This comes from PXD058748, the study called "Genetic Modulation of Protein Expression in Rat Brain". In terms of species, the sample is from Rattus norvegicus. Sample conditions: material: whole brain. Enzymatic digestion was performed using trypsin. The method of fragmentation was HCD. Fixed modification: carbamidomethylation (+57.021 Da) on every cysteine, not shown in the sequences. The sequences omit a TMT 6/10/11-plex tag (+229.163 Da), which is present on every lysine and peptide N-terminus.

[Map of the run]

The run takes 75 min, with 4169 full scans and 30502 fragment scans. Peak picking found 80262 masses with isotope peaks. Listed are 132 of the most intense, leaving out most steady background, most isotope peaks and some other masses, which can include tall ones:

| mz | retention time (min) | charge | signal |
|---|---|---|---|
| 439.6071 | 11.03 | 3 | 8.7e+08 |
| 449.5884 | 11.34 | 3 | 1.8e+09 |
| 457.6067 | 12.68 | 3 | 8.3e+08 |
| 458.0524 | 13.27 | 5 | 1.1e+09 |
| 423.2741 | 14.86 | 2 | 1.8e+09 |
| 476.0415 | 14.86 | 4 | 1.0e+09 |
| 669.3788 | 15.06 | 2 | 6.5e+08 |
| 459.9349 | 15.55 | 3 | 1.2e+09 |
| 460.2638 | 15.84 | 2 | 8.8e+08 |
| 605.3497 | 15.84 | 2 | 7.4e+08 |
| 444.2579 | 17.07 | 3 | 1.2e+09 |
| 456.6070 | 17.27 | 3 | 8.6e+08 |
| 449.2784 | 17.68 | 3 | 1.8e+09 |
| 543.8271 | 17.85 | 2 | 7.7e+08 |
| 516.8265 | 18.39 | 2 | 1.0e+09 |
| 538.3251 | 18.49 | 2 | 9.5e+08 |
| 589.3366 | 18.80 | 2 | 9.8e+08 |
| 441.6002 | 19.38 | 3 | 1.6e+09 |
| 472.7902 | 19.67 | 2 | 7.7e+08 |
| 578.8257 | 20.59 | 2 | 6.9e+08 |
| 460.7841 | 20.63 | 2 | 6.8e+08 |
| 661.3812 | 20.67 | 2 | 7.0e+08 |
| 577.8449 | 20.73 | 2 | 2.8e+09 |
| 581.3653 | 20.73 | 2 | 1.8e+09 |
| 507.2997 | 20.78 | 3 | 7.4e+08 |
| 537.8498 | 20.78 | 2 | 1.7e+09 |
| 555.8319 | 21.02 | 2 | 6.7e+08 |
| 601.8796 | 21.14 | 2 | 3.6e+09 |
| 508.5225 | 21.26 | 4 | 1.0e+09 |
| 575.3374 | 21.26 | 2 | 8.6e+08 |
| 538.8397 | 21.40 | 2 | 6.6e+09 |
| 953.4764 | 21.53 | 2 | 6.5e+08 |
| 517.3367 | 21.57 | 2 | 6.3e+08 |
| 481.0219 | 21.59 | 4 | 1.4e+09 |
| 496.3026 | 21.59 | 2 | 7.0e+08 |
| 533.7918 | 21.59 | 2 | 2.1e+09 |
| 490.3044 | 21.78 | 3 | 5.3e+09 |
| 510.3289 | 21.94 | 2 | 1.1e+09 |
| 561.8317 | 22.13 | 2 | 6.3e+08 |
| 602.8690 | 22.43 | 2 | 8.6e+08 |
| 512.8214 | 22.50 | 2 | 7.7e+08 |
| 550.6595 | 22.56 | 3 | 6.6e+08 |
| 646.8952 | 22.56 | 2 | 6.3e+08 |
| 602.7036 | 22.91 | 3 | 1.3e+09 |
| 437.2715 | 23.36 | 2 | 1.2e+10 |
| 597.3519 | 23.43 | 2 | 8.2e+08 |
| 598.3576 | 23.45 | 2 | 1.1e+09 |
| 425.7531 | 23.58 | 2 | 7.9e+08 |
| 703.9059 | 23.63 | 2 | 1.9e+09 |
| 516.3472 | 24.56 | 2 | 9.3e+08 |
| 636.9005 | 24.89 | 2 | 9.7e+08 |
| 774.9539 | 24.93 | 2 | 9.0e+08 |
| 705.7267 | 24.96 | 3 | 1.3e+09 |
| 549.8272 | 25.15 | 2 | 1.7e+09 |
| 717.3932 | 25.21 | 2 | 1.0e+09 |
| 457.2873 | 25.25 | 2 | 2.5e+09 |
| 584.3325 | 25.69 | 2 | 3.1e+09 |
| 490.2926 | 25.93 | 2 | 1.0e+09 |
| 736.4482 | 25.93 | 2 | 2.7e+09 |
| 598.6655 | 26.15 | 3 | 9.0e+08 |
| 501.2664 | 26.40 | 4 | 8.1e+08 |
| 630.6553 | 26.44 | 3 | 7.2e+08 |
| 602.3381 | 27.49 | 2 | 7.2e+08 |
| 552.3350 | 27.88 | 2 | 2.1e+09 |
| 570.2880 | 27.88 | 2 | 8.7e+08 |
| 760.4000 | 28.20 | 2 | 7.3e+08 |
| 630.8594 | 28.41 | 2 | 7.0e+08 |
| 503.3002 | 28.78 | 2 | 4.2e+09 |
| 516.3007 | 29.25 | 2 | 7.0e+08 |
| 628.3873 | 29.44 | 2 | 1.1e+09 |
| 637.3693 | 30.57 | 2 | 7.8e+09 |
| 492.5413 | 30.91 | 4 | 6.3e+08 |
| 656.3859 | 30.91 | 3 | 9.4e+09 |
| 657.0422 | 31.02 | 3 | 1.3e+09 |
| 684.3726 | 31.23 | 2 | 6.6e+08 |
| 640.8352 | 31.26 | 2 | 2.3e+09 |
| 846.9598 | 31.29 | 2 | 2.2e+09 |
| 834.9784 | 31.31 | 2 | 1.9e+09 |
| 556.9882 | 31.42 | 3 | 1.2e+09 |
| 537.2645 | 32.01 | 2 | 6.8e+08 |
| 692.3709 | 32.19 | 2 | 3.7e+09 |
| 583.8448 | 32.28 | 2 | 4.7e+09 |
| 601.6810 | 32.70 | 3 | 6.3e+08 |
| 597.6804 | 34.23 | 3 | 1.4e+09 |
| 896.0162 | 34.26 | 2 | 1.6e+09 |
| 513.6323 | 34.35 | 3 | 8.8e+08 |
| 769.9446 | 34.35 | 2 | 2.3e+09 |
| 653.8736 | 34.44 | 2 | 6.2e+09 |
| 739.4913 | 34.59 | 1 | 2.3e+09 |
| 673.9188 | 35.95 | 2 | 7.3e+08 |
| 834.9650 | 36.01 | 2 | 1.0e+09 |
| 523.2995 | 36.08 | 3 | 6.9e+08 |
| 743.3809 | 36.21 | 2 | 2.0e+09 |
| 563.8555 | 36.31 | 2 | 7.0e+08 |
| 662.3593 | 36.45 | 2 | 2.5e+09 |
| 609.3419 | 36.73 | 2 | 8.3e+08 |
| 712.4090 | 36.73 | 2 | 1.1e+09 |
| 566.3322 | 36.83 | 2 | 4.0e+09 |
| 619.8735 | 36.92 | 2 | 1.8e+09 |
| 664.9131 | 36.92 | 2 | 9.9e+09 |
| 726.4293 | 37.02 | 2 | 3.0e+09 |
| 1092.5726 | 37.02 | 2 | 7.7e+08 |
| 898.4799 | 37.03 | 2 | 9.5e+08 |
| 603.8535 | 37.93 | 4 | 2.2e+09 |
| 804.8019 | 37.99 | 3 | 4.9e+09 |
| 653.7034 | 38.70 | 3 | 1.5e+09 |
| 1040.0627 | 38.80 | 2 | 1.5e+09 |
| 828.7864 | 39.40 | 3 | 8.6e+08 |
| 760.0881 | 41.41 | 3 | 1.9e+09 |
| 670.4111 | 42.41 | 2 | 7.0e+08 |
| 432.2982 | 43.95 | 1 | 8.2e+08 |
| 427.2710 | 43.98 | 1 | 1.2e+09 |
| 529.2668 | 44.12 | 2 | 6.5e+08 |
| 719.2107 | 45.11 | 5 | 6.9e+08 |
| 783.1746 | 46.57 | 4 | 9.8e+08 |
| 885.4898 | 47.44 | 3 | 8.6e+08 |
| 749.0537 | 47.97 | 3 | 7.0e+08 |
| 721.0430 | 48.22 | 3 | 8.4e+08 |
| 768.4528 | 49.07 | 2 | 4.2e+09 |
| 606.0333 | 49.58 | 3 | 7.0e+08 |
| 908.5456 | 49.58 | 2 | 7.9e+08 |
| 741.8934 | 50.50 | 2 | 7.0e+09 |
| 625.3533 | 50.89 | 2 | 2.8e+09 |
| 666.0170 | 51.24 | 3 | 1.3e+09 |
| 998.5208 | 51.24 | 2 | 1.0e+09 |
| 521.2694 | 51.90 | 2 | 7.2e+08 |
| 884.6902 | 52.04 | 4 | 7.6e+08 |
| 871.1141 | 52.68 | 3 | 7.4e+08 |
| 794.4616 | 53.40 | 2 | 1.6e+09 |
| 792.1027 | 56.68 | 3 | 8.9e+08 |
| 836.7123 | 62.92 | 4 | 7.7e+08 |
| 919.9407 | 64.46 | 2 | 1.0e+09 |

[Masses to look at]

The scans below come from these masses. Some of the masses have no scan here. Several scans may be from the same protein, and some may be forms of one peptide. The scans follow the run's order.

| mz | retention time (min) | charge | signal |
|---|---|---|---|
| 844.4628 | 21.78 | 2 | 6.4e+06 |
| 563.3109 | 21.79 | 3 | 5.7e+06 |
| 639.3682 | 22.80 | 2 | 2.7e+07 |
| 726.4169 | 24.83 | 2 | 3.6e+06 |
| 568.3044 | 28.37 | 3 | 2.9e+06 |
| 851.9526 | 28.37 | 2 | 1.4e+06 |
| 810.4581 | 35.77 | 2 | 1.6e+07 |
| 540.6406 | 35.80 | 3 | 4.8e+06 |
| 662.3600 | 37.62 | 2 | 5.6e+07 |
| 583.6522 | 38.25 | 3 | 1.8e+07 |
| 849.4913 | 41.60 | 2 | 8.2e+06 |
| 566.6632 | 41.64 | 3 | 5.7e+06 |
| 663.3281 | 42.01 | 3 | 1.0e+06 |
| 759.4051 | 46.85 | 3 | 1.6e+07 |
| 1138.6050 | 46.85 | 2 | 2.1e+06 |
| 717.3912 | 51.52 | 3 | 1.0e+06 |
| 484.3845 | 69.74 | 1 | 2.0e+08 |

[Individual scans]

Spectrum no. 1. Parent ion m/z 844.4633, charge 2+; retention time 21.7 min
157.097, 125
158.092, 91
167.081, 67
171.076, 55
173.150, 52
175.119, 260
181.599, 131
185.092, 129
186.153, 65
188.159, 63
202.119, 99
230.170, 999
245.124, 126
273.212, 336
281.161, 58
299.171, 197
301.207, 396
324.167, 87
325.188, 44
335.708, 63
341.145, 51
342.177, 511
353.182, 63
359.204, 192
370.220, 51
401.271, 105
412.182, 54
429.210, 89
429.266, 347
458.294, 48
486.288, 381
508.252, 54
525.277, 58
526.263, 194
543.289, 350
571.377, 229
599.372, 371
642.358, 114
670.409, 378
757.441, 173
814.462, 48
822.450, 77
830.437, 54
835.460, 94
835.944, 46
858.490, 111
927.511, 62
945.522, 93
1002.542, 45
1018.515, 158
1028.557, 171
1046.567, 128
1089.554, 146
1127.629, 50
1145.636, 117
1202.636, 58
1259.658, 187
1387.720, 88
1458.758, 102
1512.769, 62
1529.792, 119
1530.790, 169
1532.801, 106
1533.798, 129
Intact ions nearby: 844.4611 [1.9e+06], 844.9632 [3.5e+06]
Top candidate: AQGLASTSTVPSPSR (prob. 0.99)
Protein: AN1-type zinc finger protein 2B (Zfand2b, Q4KLG9)
Ions assigned: 230.17 = cleaved tag, 342.18 = y3-NH3+, 301.21 = b1+, 486.29 = b3+, 670.41 = b5+, 599.37 = b4+, 543.29 = y5+, 429.27 = b2+, 273.21 = a1+, 175.12 = y1+, 571.38 = a4+, 299.17 = int QGL, 526.26 = y5-NH3+, 359.20 = y3+, 1259.66 = y13+, 757.44 = b6+, 1028.56 = b9-H2O+, 1018.52 = y10+, 1089.55 = y11+, 185.09 = int PS, 1046.57 = b9+, 245.12 = y2-NH3+, 157.10 = int PS-CO, 1145.64 = b10+, 642.36 = y6+, 858.49 = b7+, 401.27 = a2+, 835.46 = p-H2O++, 945.52 = b8+, 158.09 = y1-NH3+, 429.21 = y4-NH3+, 1387.72 = y14+, 167.08 = int PS-H2O, 927.51 = b8-H2O+, 525.28 = y5-H2O+, 1202.64 = y12+, 830.44 = y8+, 1127.63 = b10-H2O+, 458.29 = a3+, 835.94 = p-NH3++

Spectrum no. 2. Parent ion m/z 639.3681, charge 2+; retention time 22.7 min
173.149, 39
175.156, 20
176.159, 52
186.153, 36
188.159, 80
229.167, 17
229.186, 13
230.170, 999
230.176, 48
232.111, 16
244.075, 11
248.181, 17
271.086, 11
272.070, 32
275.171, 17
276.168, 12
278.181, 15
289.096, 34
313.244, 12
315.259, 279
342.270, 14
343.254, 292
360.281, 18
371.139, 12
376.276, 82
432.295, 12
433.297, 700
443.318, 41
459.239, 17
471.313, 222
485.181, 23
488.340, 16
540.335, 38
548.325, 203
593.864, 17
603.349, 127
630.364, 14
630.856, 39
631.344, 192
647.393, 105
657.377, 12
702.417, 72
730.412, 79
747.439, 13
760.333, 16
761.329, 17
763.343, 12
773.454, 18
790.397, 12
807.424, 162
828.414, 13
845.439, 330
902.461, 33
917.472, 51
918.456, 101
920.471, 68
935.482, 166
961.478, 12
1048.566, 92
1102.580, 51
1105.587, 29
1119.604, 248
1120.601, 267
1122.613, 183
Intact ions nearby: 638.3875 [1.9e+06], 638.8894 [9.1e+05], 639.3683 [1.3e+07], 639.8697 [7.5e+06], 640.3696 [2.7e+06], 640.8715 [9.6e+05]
Top candidate: IQCVDGK (prob. 0.99)
Protein: Complement factor H (Cfh, Q91YB6)
Ions assigned: 230.17 = cleaved tag, 433.30 = y2+, 845.44 = b5+, 343.25 = b1+, 315.26 = a1+, 471.31 = b2+, 548.33 = y3+, 631.34 = b3+, 935.48 = y6+, 807.42 = y5+, 603.35 = a3+, 647.39 = y4+, 918.46 = y6-NH3+, 376.28 = y1+, 730.41 = b4+, 702.42 = a4+, 917.47 = y6-H2O+, 443.32 = a2+, 630.86 = p-NH3++, 289.10 = int QC, 902.46 = b6+, 459.24 = y6-H2O++, 630.36 = p-H2O++, 828.41 = b5-NH3+, 790.40 = y5-NH3+

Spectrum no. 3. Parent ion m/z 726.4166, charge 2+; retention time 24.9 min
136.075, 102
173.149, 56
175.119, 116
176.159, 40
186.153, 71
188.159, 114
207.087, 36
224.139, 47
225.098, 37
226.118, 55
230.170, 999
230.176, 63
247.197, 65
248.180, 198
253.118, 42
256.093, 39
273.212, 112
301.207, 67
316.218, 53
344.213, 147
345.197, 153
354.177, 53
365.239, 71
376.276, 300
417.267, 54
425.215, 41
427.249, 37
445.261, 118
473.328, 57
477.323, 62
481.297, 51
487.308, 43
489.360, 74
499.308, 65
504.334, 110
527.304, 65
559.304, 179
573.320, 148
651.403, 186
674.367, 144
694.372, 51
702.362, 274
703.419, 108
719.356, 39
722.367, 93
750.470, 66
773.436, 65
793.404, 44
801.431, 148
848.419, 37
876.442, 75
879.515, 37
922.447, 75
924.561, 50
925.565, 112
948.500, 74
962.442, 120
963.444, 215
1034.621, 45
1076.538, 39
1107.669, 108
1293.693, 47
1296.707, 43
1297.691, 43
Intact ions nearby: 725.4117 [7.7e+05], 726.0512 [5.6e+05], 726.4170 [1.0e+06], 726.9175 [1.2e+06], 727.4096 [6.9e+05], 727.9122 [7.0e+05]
Top candidate: NTQEVFQK (prob. 0.99)
Protein: Lactosylceramide alpha-2,3-sialyltransferase (St3gal5, Q68G12)
Ions assigned: 230.17 = cleaved tag, 376.28 = y1+, 702.36 = b4+, 651.40 = y3+, 573.32 = b3+, 801.43 = b5+, 344.21 = b1+, 674.37 = a4+, 445.26 = b2+, 504.33 = y2+, 948.50 = b6+, 750.47 = y4+, 773.44 = a5+, 417.27 = a2+, 316.22 = a1+, 487.31 = y2-NH3+, 427.25 = b2-H2O+, 879.52 = y5+

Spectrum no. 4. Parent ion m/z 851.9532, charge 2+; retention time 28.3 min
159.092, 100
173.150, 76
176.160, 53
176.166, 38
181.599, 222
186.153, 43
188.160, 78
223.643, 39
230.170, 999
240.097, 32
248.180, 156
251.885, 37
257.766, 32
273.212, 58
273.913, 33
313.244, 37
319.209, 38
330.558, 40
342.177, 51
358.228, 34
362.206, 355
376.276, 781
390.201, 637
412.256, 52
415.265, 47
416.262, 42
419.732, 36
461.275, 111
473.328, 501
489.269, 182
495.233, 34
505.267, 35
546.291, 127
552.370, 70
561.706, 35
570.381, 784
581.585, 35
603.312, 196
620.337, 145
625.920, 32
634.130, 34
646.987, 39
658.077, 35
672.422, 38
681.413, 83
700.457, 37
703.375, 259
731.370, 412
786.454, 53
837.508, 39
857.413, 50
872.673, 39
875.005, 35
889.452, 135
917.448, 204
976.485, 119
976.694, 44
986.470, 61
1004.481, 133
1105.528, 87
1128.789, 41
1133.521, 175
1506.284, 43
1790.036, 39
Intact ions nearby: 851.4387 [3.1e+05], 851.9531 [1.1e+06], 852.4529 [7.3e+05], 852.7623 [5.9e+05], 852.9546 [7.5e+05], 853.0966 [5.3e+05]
Top candidate: CVGGQWSEPPK (prob. 0.99)
Protein: Complement factor H (Cfh, Q91YB6)
Ions assigned: 230.17 = cleaved tag, 570.38 = y3+, 376.28 = y1+, 390.20 = b1+, 473.33 = y2+, 731.37 = b5+, 362.21 = a1+, 703.38 = a5+, 917.45 = b6+, 603.31 = b4+, 489.27 = b2+, 1133.52 = b8+, 889.45 = a6+, 1004.48 = b7+, 546.29 = b3+, 976.49 = a7+, 461.28 = a2+, 159.09 = W immonium, 1105.53 = a8+, 681.41 = y4-H2O+, 552.37 = y3-H2O+, 986.47 = b7-H2O+, 786.45 = y5+, 342.18 = int VGGQ

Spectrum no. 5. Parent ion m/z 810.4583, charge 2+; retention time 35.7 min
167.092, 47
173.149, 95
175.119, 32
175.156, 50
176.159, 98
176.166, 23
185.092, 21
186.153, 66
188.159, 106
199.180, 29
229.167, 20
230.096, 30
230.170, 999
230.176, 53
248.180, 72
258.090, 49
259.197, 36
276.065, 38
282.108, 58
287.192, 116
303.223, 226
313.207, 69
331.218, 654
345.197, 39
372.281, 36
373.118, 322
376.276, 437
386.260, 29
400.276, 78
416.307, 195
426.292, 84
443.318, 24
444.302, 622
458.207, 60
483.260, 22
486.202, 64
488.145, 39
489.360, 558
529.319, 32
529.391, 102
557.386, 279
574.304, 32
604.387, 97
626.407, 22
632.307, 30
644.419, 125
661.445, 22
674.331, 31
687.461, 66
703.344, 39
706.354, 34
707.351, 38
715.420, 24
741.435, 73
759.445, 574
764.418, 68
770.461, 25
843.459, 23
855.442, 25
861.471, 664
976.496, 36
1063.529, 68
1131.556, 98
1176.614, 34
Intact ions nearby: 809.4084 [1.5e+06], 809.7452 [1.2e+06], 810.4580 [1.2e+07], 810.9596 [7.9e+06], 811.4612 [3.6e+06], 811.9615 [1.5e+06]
Top candidate: TLISDPCDIK (prob. 0.99)
Protein: Protein arginine N-methyltransferase 3 (Prmt3, O70467)
Ions assigned: 230.17 = cleaved tag, 861.47 = y5+, 331.22 = b1+, 444.30 = b2+, 759.45 = b5+, 489.36 = y2+, 376.28 = y1+, 373.12 = int DPC, 557.39 = b3+, 303.22 = a1+, 416.31 = a2+, 644.42 = b4+, 529.39 = a3+, 1131.56 = b8+, 604.39 = y3+, 426.29 = b2-H2O+, 741.44 = b5-H2O+, 764.42 = y4+, 1063.53 = y7+, 486.20 = int PCDI, 258.09 = int PC, 488.15 = int DPCD, 276.07 = int CD, 976.50 = y6+, 1176.61 = y8+, 230.10 = int PC-CO, 843.46 = y5-H2O+, 626.41 = b4-H2O+

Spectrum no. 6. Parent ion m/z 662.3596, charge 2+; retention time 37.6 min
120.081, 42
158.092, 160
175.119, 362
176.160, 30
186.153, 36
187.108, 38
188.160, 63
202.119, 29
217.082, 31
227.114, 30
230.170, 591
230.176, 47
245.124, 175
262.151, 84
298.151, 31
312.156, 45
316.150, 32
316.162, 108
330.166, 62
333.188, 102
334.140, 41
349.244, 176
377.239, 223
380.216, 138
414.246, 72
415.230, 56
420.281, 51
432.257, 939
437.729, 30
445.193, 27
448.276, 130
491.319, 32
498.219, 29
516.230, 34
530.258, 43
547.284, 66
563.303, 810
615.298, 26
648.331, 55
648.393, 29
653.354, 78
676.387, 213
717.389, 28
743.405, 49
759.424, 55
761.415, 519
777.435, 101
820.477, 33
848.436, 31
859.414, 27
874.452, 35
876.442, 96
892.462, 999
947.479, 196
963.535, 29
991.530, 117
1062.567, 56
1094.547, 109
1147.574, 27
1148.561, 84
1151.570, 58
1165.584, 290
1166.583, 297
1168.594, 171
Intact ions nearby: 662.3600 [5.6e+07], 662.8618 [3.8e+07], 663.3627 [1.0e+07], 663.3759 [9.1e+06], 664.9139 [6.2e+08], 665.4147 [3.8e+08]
Top candidate: FADLTDVASR (prob. 0.99)
Protein: Glial fibrillary acidic protein (Gfap, P47819)
Ions assigned: 892.46 = b6+, 432.26 = y4+, 563.30 = b3+, 230.17 = cleaved tag, 761.42 = y7+, 175.12 = y1+, 377.24 = b1+, 676.39 = b4+, 947.48 = y9+, 349.24 = a1+, 245.12 = y2-NH3+, 158.09 = y1-NH3+, 448.28 = b2+, 991.53 = b7+, 316.16 = y3-NH3+, 333.19 = y3+, 777.44 = b5+, 876.44 = y8+, 262.15 = y2+, 653.35 = p-H2O++, 414.25 = y4-H2O+, 547.28 = y5+, 330.17 = int DLT, 1062.57 = b8+, 415.23 = y4-NH3+, 648.33 = y6+, 759.42 = b5-H2O+, 420.28 = a2+, 743.41 = y7-H2O+, 312.16 = int DLT-H2O, 530.26 = y5-NH3+, 120.08 = F immonium, 874.45 = b6-H2O+, 316.15 = int TDV, 217.08 = int TD, 963.54 = a7+, 648.39 = a4+, 445.19 = int DLTD, 859.41 = y8-NH3+

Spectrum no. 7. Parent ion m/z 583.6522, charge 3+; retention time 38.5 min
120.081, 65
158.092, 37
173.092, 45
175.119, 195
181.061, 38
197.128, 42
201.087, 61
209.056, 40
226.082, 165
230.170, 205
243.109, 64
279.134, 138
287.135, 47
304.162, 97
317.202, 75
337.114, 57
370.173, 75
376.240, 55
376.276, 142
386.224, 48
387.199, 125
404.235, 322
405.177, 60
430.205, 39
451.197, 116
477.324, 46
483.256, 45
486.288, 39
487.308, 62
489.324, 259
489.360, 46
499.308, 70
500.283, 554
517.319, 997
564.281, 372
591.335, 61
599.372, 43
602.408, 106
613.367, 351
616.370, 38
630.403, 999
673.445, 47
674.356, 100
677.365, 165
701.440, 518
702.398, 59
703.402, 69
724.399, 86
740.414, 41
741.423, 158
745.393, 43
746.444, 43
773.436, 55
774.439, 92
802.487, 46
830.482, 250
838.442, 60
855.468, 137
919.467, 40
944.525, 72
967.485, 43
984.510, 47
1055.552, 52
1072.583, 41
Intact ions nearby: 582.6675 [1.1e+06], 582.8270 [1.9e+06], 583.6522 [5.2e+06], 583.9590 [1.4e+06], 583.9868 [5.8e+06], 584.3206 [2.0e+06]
Top candidate: SSLLAENQILM(ox)ER (prob. 0.99)
Protein: Protein Hook homolog 3 (Hook3, A0A8I5ZWS4)
Ions assigned: 630.40 = b4+, 517.32 = b3+, 500.28 = y4-CH4SO+, 701.44 = b5+, 564.28 = y4+, 613.37 = y5-CH4SO+, 404.24 = b2+, 489.32 = a3+, 830.48 = b6+, 230.17 = cleaved tag, 175.12 = y1+, 677.37 = y5+, 741.42 = y6-CH4SO+, 855.47 = y7-CH4SO+, 387.20 = y3-CH4SO+, 451.20 = y3+, 602.41 = a4+, 304.16 = y2+, 317.20 = b1+, 944.53 = b7+, 499.31 = b3-H2O+, 243.11 = int NQ, 201.09 = int AE, 376.24 = a2+, 1055.55 = b8-NH3+, 386.22 = b2-H2O+, 287.14 = y2-NH3+, 984.51 = y8-CH4SO+, 673.45 = a5+, 802.49 = a6+, 173.09 = int AE-CO, 1072.58 = b8+, 919.47 = y7+, 158.09 = y1-NH3+

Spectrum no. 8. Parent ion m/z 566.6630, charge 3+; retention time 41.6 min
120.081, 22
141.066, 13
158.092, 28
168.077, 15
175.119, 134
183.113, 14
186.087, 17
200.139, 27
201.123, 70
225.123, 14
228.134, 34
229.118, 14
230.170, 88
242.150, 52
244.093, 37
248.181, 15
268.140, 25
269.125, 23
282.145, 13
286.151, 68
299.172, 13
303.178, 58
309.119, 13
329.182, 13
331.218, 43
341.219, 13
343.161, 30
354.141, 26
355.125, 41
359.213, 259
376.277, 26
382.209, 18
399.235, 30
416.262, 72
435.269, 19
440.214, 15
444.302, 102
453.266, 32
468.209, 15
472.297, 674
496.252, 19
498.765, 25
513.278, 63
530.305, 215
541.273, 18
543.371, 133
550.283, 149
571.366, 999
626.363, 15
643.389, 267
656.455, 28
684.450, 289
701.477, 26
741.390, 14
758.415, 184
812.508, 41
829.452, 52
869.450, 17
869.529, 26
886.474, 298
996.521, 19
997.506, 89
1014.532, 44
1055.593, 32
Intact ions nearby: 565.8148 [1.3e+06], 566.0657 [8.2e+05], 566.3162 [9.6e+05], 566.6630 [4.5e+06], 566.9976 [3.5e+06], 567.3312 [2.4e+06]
Top candidate: ELVLQGADINLQR (prob. 0.99)
Protein: Ankyrin repeat domain 29 (Ankrd29, A0A8I6A693)
Ions assigned: 571.37 = b3+, 472.30 = b2+, 886.47 = y8+, 684.45 = b4+, 643.39 = y5+, 359.21 = b1+, 530.31 = y4+, 758.42 = y6+, 175.12 = y1+, 543.37 = a3+, 444.30 = a2+, 997.51 = y9-NH3+, 230.17 = cleaved tag, 416.26 = y3+, 201.12 = int DI-CO, 286.15 = y2-NH3+, 513.28 = y4-NH3+, 303.18 = y2+, 829.45 = y7+, 242.15 = int LQ, 1014.53 = y9+, 331.22 = a1+, 812.51 = b5+, 244.09 = int GAD, 228.13 = int IN, 1055.59 = b8+, 399.24 = y3-NH3+, 343.16 = int DIN, 656.46 = a4+, 158.09 = y1-NH3+, 200.14 = int IN-CO, 869.53 = b6+, 498.77 = y9-H2O++, 996.52 = y9-H2O+, 869.45 = y8-NH3+, 186.09 = int QG, 626.36 = y5-NH3+, 229.12 = int DI, 741.39 = y6-NH3+, 299.17 = int LQG, 341.22 = int VLQ

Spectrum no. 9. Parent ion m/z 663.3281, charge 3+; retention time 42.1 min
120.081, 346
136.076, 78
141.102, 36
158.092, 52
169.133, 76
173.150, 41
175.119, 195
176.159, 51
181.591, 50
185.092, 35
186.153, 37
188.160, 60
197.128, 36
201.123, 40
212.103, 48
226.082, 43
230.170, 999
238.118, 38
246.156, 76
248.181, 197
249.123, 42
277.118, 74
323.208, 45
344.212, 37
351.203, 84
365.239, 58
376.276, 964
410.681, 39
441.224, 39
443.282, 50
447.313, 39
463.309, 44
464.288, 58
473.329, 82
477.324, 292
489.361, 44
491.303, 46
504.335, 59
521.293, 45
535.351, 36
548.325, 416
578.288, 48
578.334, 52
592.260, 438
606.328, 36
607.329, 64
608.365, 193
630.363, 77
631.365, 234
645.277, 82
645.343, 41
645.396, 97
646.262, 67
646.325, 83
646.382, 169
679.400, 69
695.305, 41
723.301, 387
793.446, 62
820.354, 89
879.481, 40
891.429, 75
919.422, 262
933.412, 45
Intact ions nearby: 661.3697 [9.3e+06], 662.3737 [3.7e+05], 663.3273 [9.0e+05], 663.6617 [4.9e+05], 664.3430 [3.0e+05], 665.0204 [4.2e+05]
Top candidate: SCDMPVFENAMTK (prob. 0.99)
Protein: Complement factor H (Cfh, Q91YB6)
Ions assigned: 230.17 = cleaved tag, 376.28 = y1+, 592.26 = b3+, 723.30 = b4+, 120.08 = F immonium, 477.32 = y2+, 919.42 = b6+, 608.37 = y3+, 820.35 = b5+, 891.43 = a6+, 679.40 = y4+, 793.45 = y5+, 695.31 = a4+

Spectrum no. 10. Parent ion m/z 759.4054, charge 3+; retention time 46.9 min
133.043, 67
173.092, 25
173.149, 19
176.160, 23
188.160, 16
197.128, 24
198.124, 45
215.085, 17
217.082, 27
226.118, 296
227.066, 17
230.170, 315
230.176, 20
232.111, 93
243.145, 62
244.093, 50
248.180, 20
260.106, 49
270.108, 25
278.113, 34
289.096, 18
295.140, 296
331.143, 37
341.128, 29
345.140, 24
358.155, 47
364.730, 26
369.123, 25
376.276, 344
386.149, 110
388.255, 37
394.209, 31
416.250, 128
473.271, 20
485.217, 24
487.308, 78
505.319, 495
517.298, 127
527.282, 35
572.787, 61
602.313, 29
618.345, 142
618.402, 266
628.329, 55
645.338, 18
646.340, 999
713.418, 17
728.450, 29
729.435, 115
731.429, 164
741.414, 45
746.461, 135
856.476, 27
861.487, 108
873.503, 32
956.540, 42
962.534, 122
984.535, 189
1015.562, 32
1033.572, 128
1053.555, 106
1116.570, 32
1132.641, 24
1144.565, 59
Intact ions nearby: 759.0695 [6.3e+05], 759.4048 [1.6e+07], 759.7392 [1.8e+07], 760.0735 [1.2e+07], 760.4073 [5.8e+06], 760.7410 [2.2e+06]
Top candidate: WTELPQCVATDQLEK (prob. 0.99)
Protein: Complement factor H (Cfh, Q91YB6)
Ions assigned: 646.34 = b3+, 505.32 = y2+, 376.28 = y1+, 230.17 = cleaved tag, 226.12 = int PQ, 618.40 = y3+, 984.54 = b6+, 618.35 = a3+, 746.46 = y4+, 1033.57 = y7+, 416.25 = b1+, 517.30 = b2+, 962.53 = y6+, 729.44 = y4-NH3+, 386.15 = int PQC, 861.49 = y5+, 232.11 = int CV-CO, 487.31 = y2-H2O+, 133.04 = C(cam) immonium, 1144.57 = b7+, 628.33 = b3-H2O+, 244.09 = int DQ, 260.11 = int CV, 741.41 = b4-H2O+, 198.12 = int PQ-CO, 956.54 = a6+, 331.14 = int CVA, 388.26 = a1+, 1116.57 = a7+, 1015.56 = y7-H2O+, 728.45 = y4-H2O+, 217.08 = int TD, 856.48 = b5+, 364.73 = y4-H2O++, 173.09 = int AT, 345.14 = int TDQ, 1132.64 = y8+, 485.22 = int PQCV, 289.10 = int QC

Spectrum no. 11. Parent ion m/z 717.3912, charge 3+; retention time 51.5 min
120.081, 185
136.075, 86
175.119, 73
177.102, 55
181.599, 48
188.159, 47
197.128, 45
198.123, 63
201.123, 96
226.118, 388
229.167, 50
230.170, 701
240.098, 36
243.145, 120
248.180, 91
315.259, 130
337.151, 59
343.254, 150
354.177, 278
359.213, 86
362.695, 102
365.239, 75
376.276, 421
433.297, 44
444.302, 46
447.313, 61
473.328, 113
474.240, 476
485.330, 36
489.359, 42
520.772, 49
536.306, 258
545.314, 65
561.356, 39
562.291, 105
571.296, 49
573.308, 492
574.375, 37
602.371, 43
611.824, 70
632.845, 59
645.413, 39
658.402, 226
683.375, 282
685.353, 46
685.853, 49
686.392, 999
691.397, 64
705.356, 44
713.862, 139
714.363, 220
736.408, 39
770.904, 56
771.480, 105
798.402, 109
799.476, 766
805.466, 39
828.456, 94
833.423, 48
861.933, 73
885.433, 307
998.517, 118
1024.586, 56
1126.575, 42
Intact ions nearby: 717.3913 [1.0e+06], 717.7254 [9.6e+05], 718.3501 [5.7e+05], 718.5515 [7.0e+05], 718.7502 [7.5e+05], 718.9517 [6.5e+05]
Top candidate: EDVLLPQQLSDFCK (prob. 0.99)
Protein: Secretion regulating guanine nucleotide exchange factor (Sergef, A0A8I6AL11)
Ions assigned: 686.39 = b4+, 799.48 = b5+, 230.17 = cleaved tag, 573.31 = b3+, 474.24 = b2+, 376.28 = y1+, 226.12 = int PQ, 885.43 = y5+, 683.38 = y3+, 354.18 = int PQQ, 536.31 = y2+, 120.08 = F immonium, 998.52 = y6+, 798.40 = y4+, 771.48 = a5+, 201.12 = int LS, 359.21 = b1+, 545.31 = a3+, 198.12 = int PQ-CO, 1024.59 = b7+, 1126.58 = y7+

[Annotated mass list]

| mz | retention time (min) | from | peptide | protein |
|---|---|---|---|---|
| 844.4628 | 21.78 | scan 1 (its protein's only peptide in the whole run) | AQGLASTSTVPSPSR | Zfand2b (rests on one peptide) |
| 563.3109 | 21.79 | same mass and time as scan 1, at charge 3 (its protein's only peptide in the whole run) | AQGLASTSTVPSPSR | Zfand2b (rests on one peptide) |
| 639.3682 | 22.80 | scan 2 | IQCVDGK | Cfh |
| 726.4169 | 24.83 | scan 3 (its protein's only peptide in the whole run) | NTQEVFQK | St3gal5 (rests on one peptide) |
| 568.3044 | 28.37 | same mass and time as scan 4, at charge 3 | CVGGQWSEPPK | Cfh |
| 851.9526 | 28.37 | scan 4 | CVGGQWSEPPK | Cfh |
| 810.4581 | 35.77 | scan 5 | TLISDPCDIK | Prmt3 |
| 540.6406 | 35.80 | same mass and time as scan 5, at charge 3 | TLISDPCDIK | Prmt3 |
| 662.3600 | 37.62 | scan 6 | FADLTDVASR | Gfap |
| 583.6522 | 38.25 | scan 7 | SSLLAENQILM(ox)ER | Hook3 |
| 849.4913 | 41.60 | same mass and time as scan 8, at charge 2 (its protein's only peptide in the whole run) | ELVLQGADINLQR | Ankrd29 (rests on one peptide) |
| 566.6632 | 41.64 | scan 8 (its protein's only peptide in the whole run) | ELVLQGADINLQR | Ankrd29 (rests on one peptide) |
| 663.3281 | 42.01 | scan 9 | SCDMPVFENAMTK | Cfh |
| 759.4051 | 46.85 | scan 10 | WTELPQCVATDQLEK | Cfh |
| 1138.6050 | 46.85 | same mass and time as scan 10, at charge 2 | WTELPQCVATDQLEK | Cfh |
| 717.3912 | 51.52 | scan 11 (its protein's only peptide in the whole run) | EDVLLPQQLSDFCK | Sergef (rests on one peptide) |
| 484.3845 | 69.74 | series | probably an ethoxylated polymer, one of a series with steps of C2H4O | - |

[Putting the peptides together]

- Scans 2, 4, 9 and 10: 4 peptides of Complement factor H (Cfh, Q91YB6). These scans cover residues 508-520, 670-676, 737-751 and 979-989 of its 1236 residues.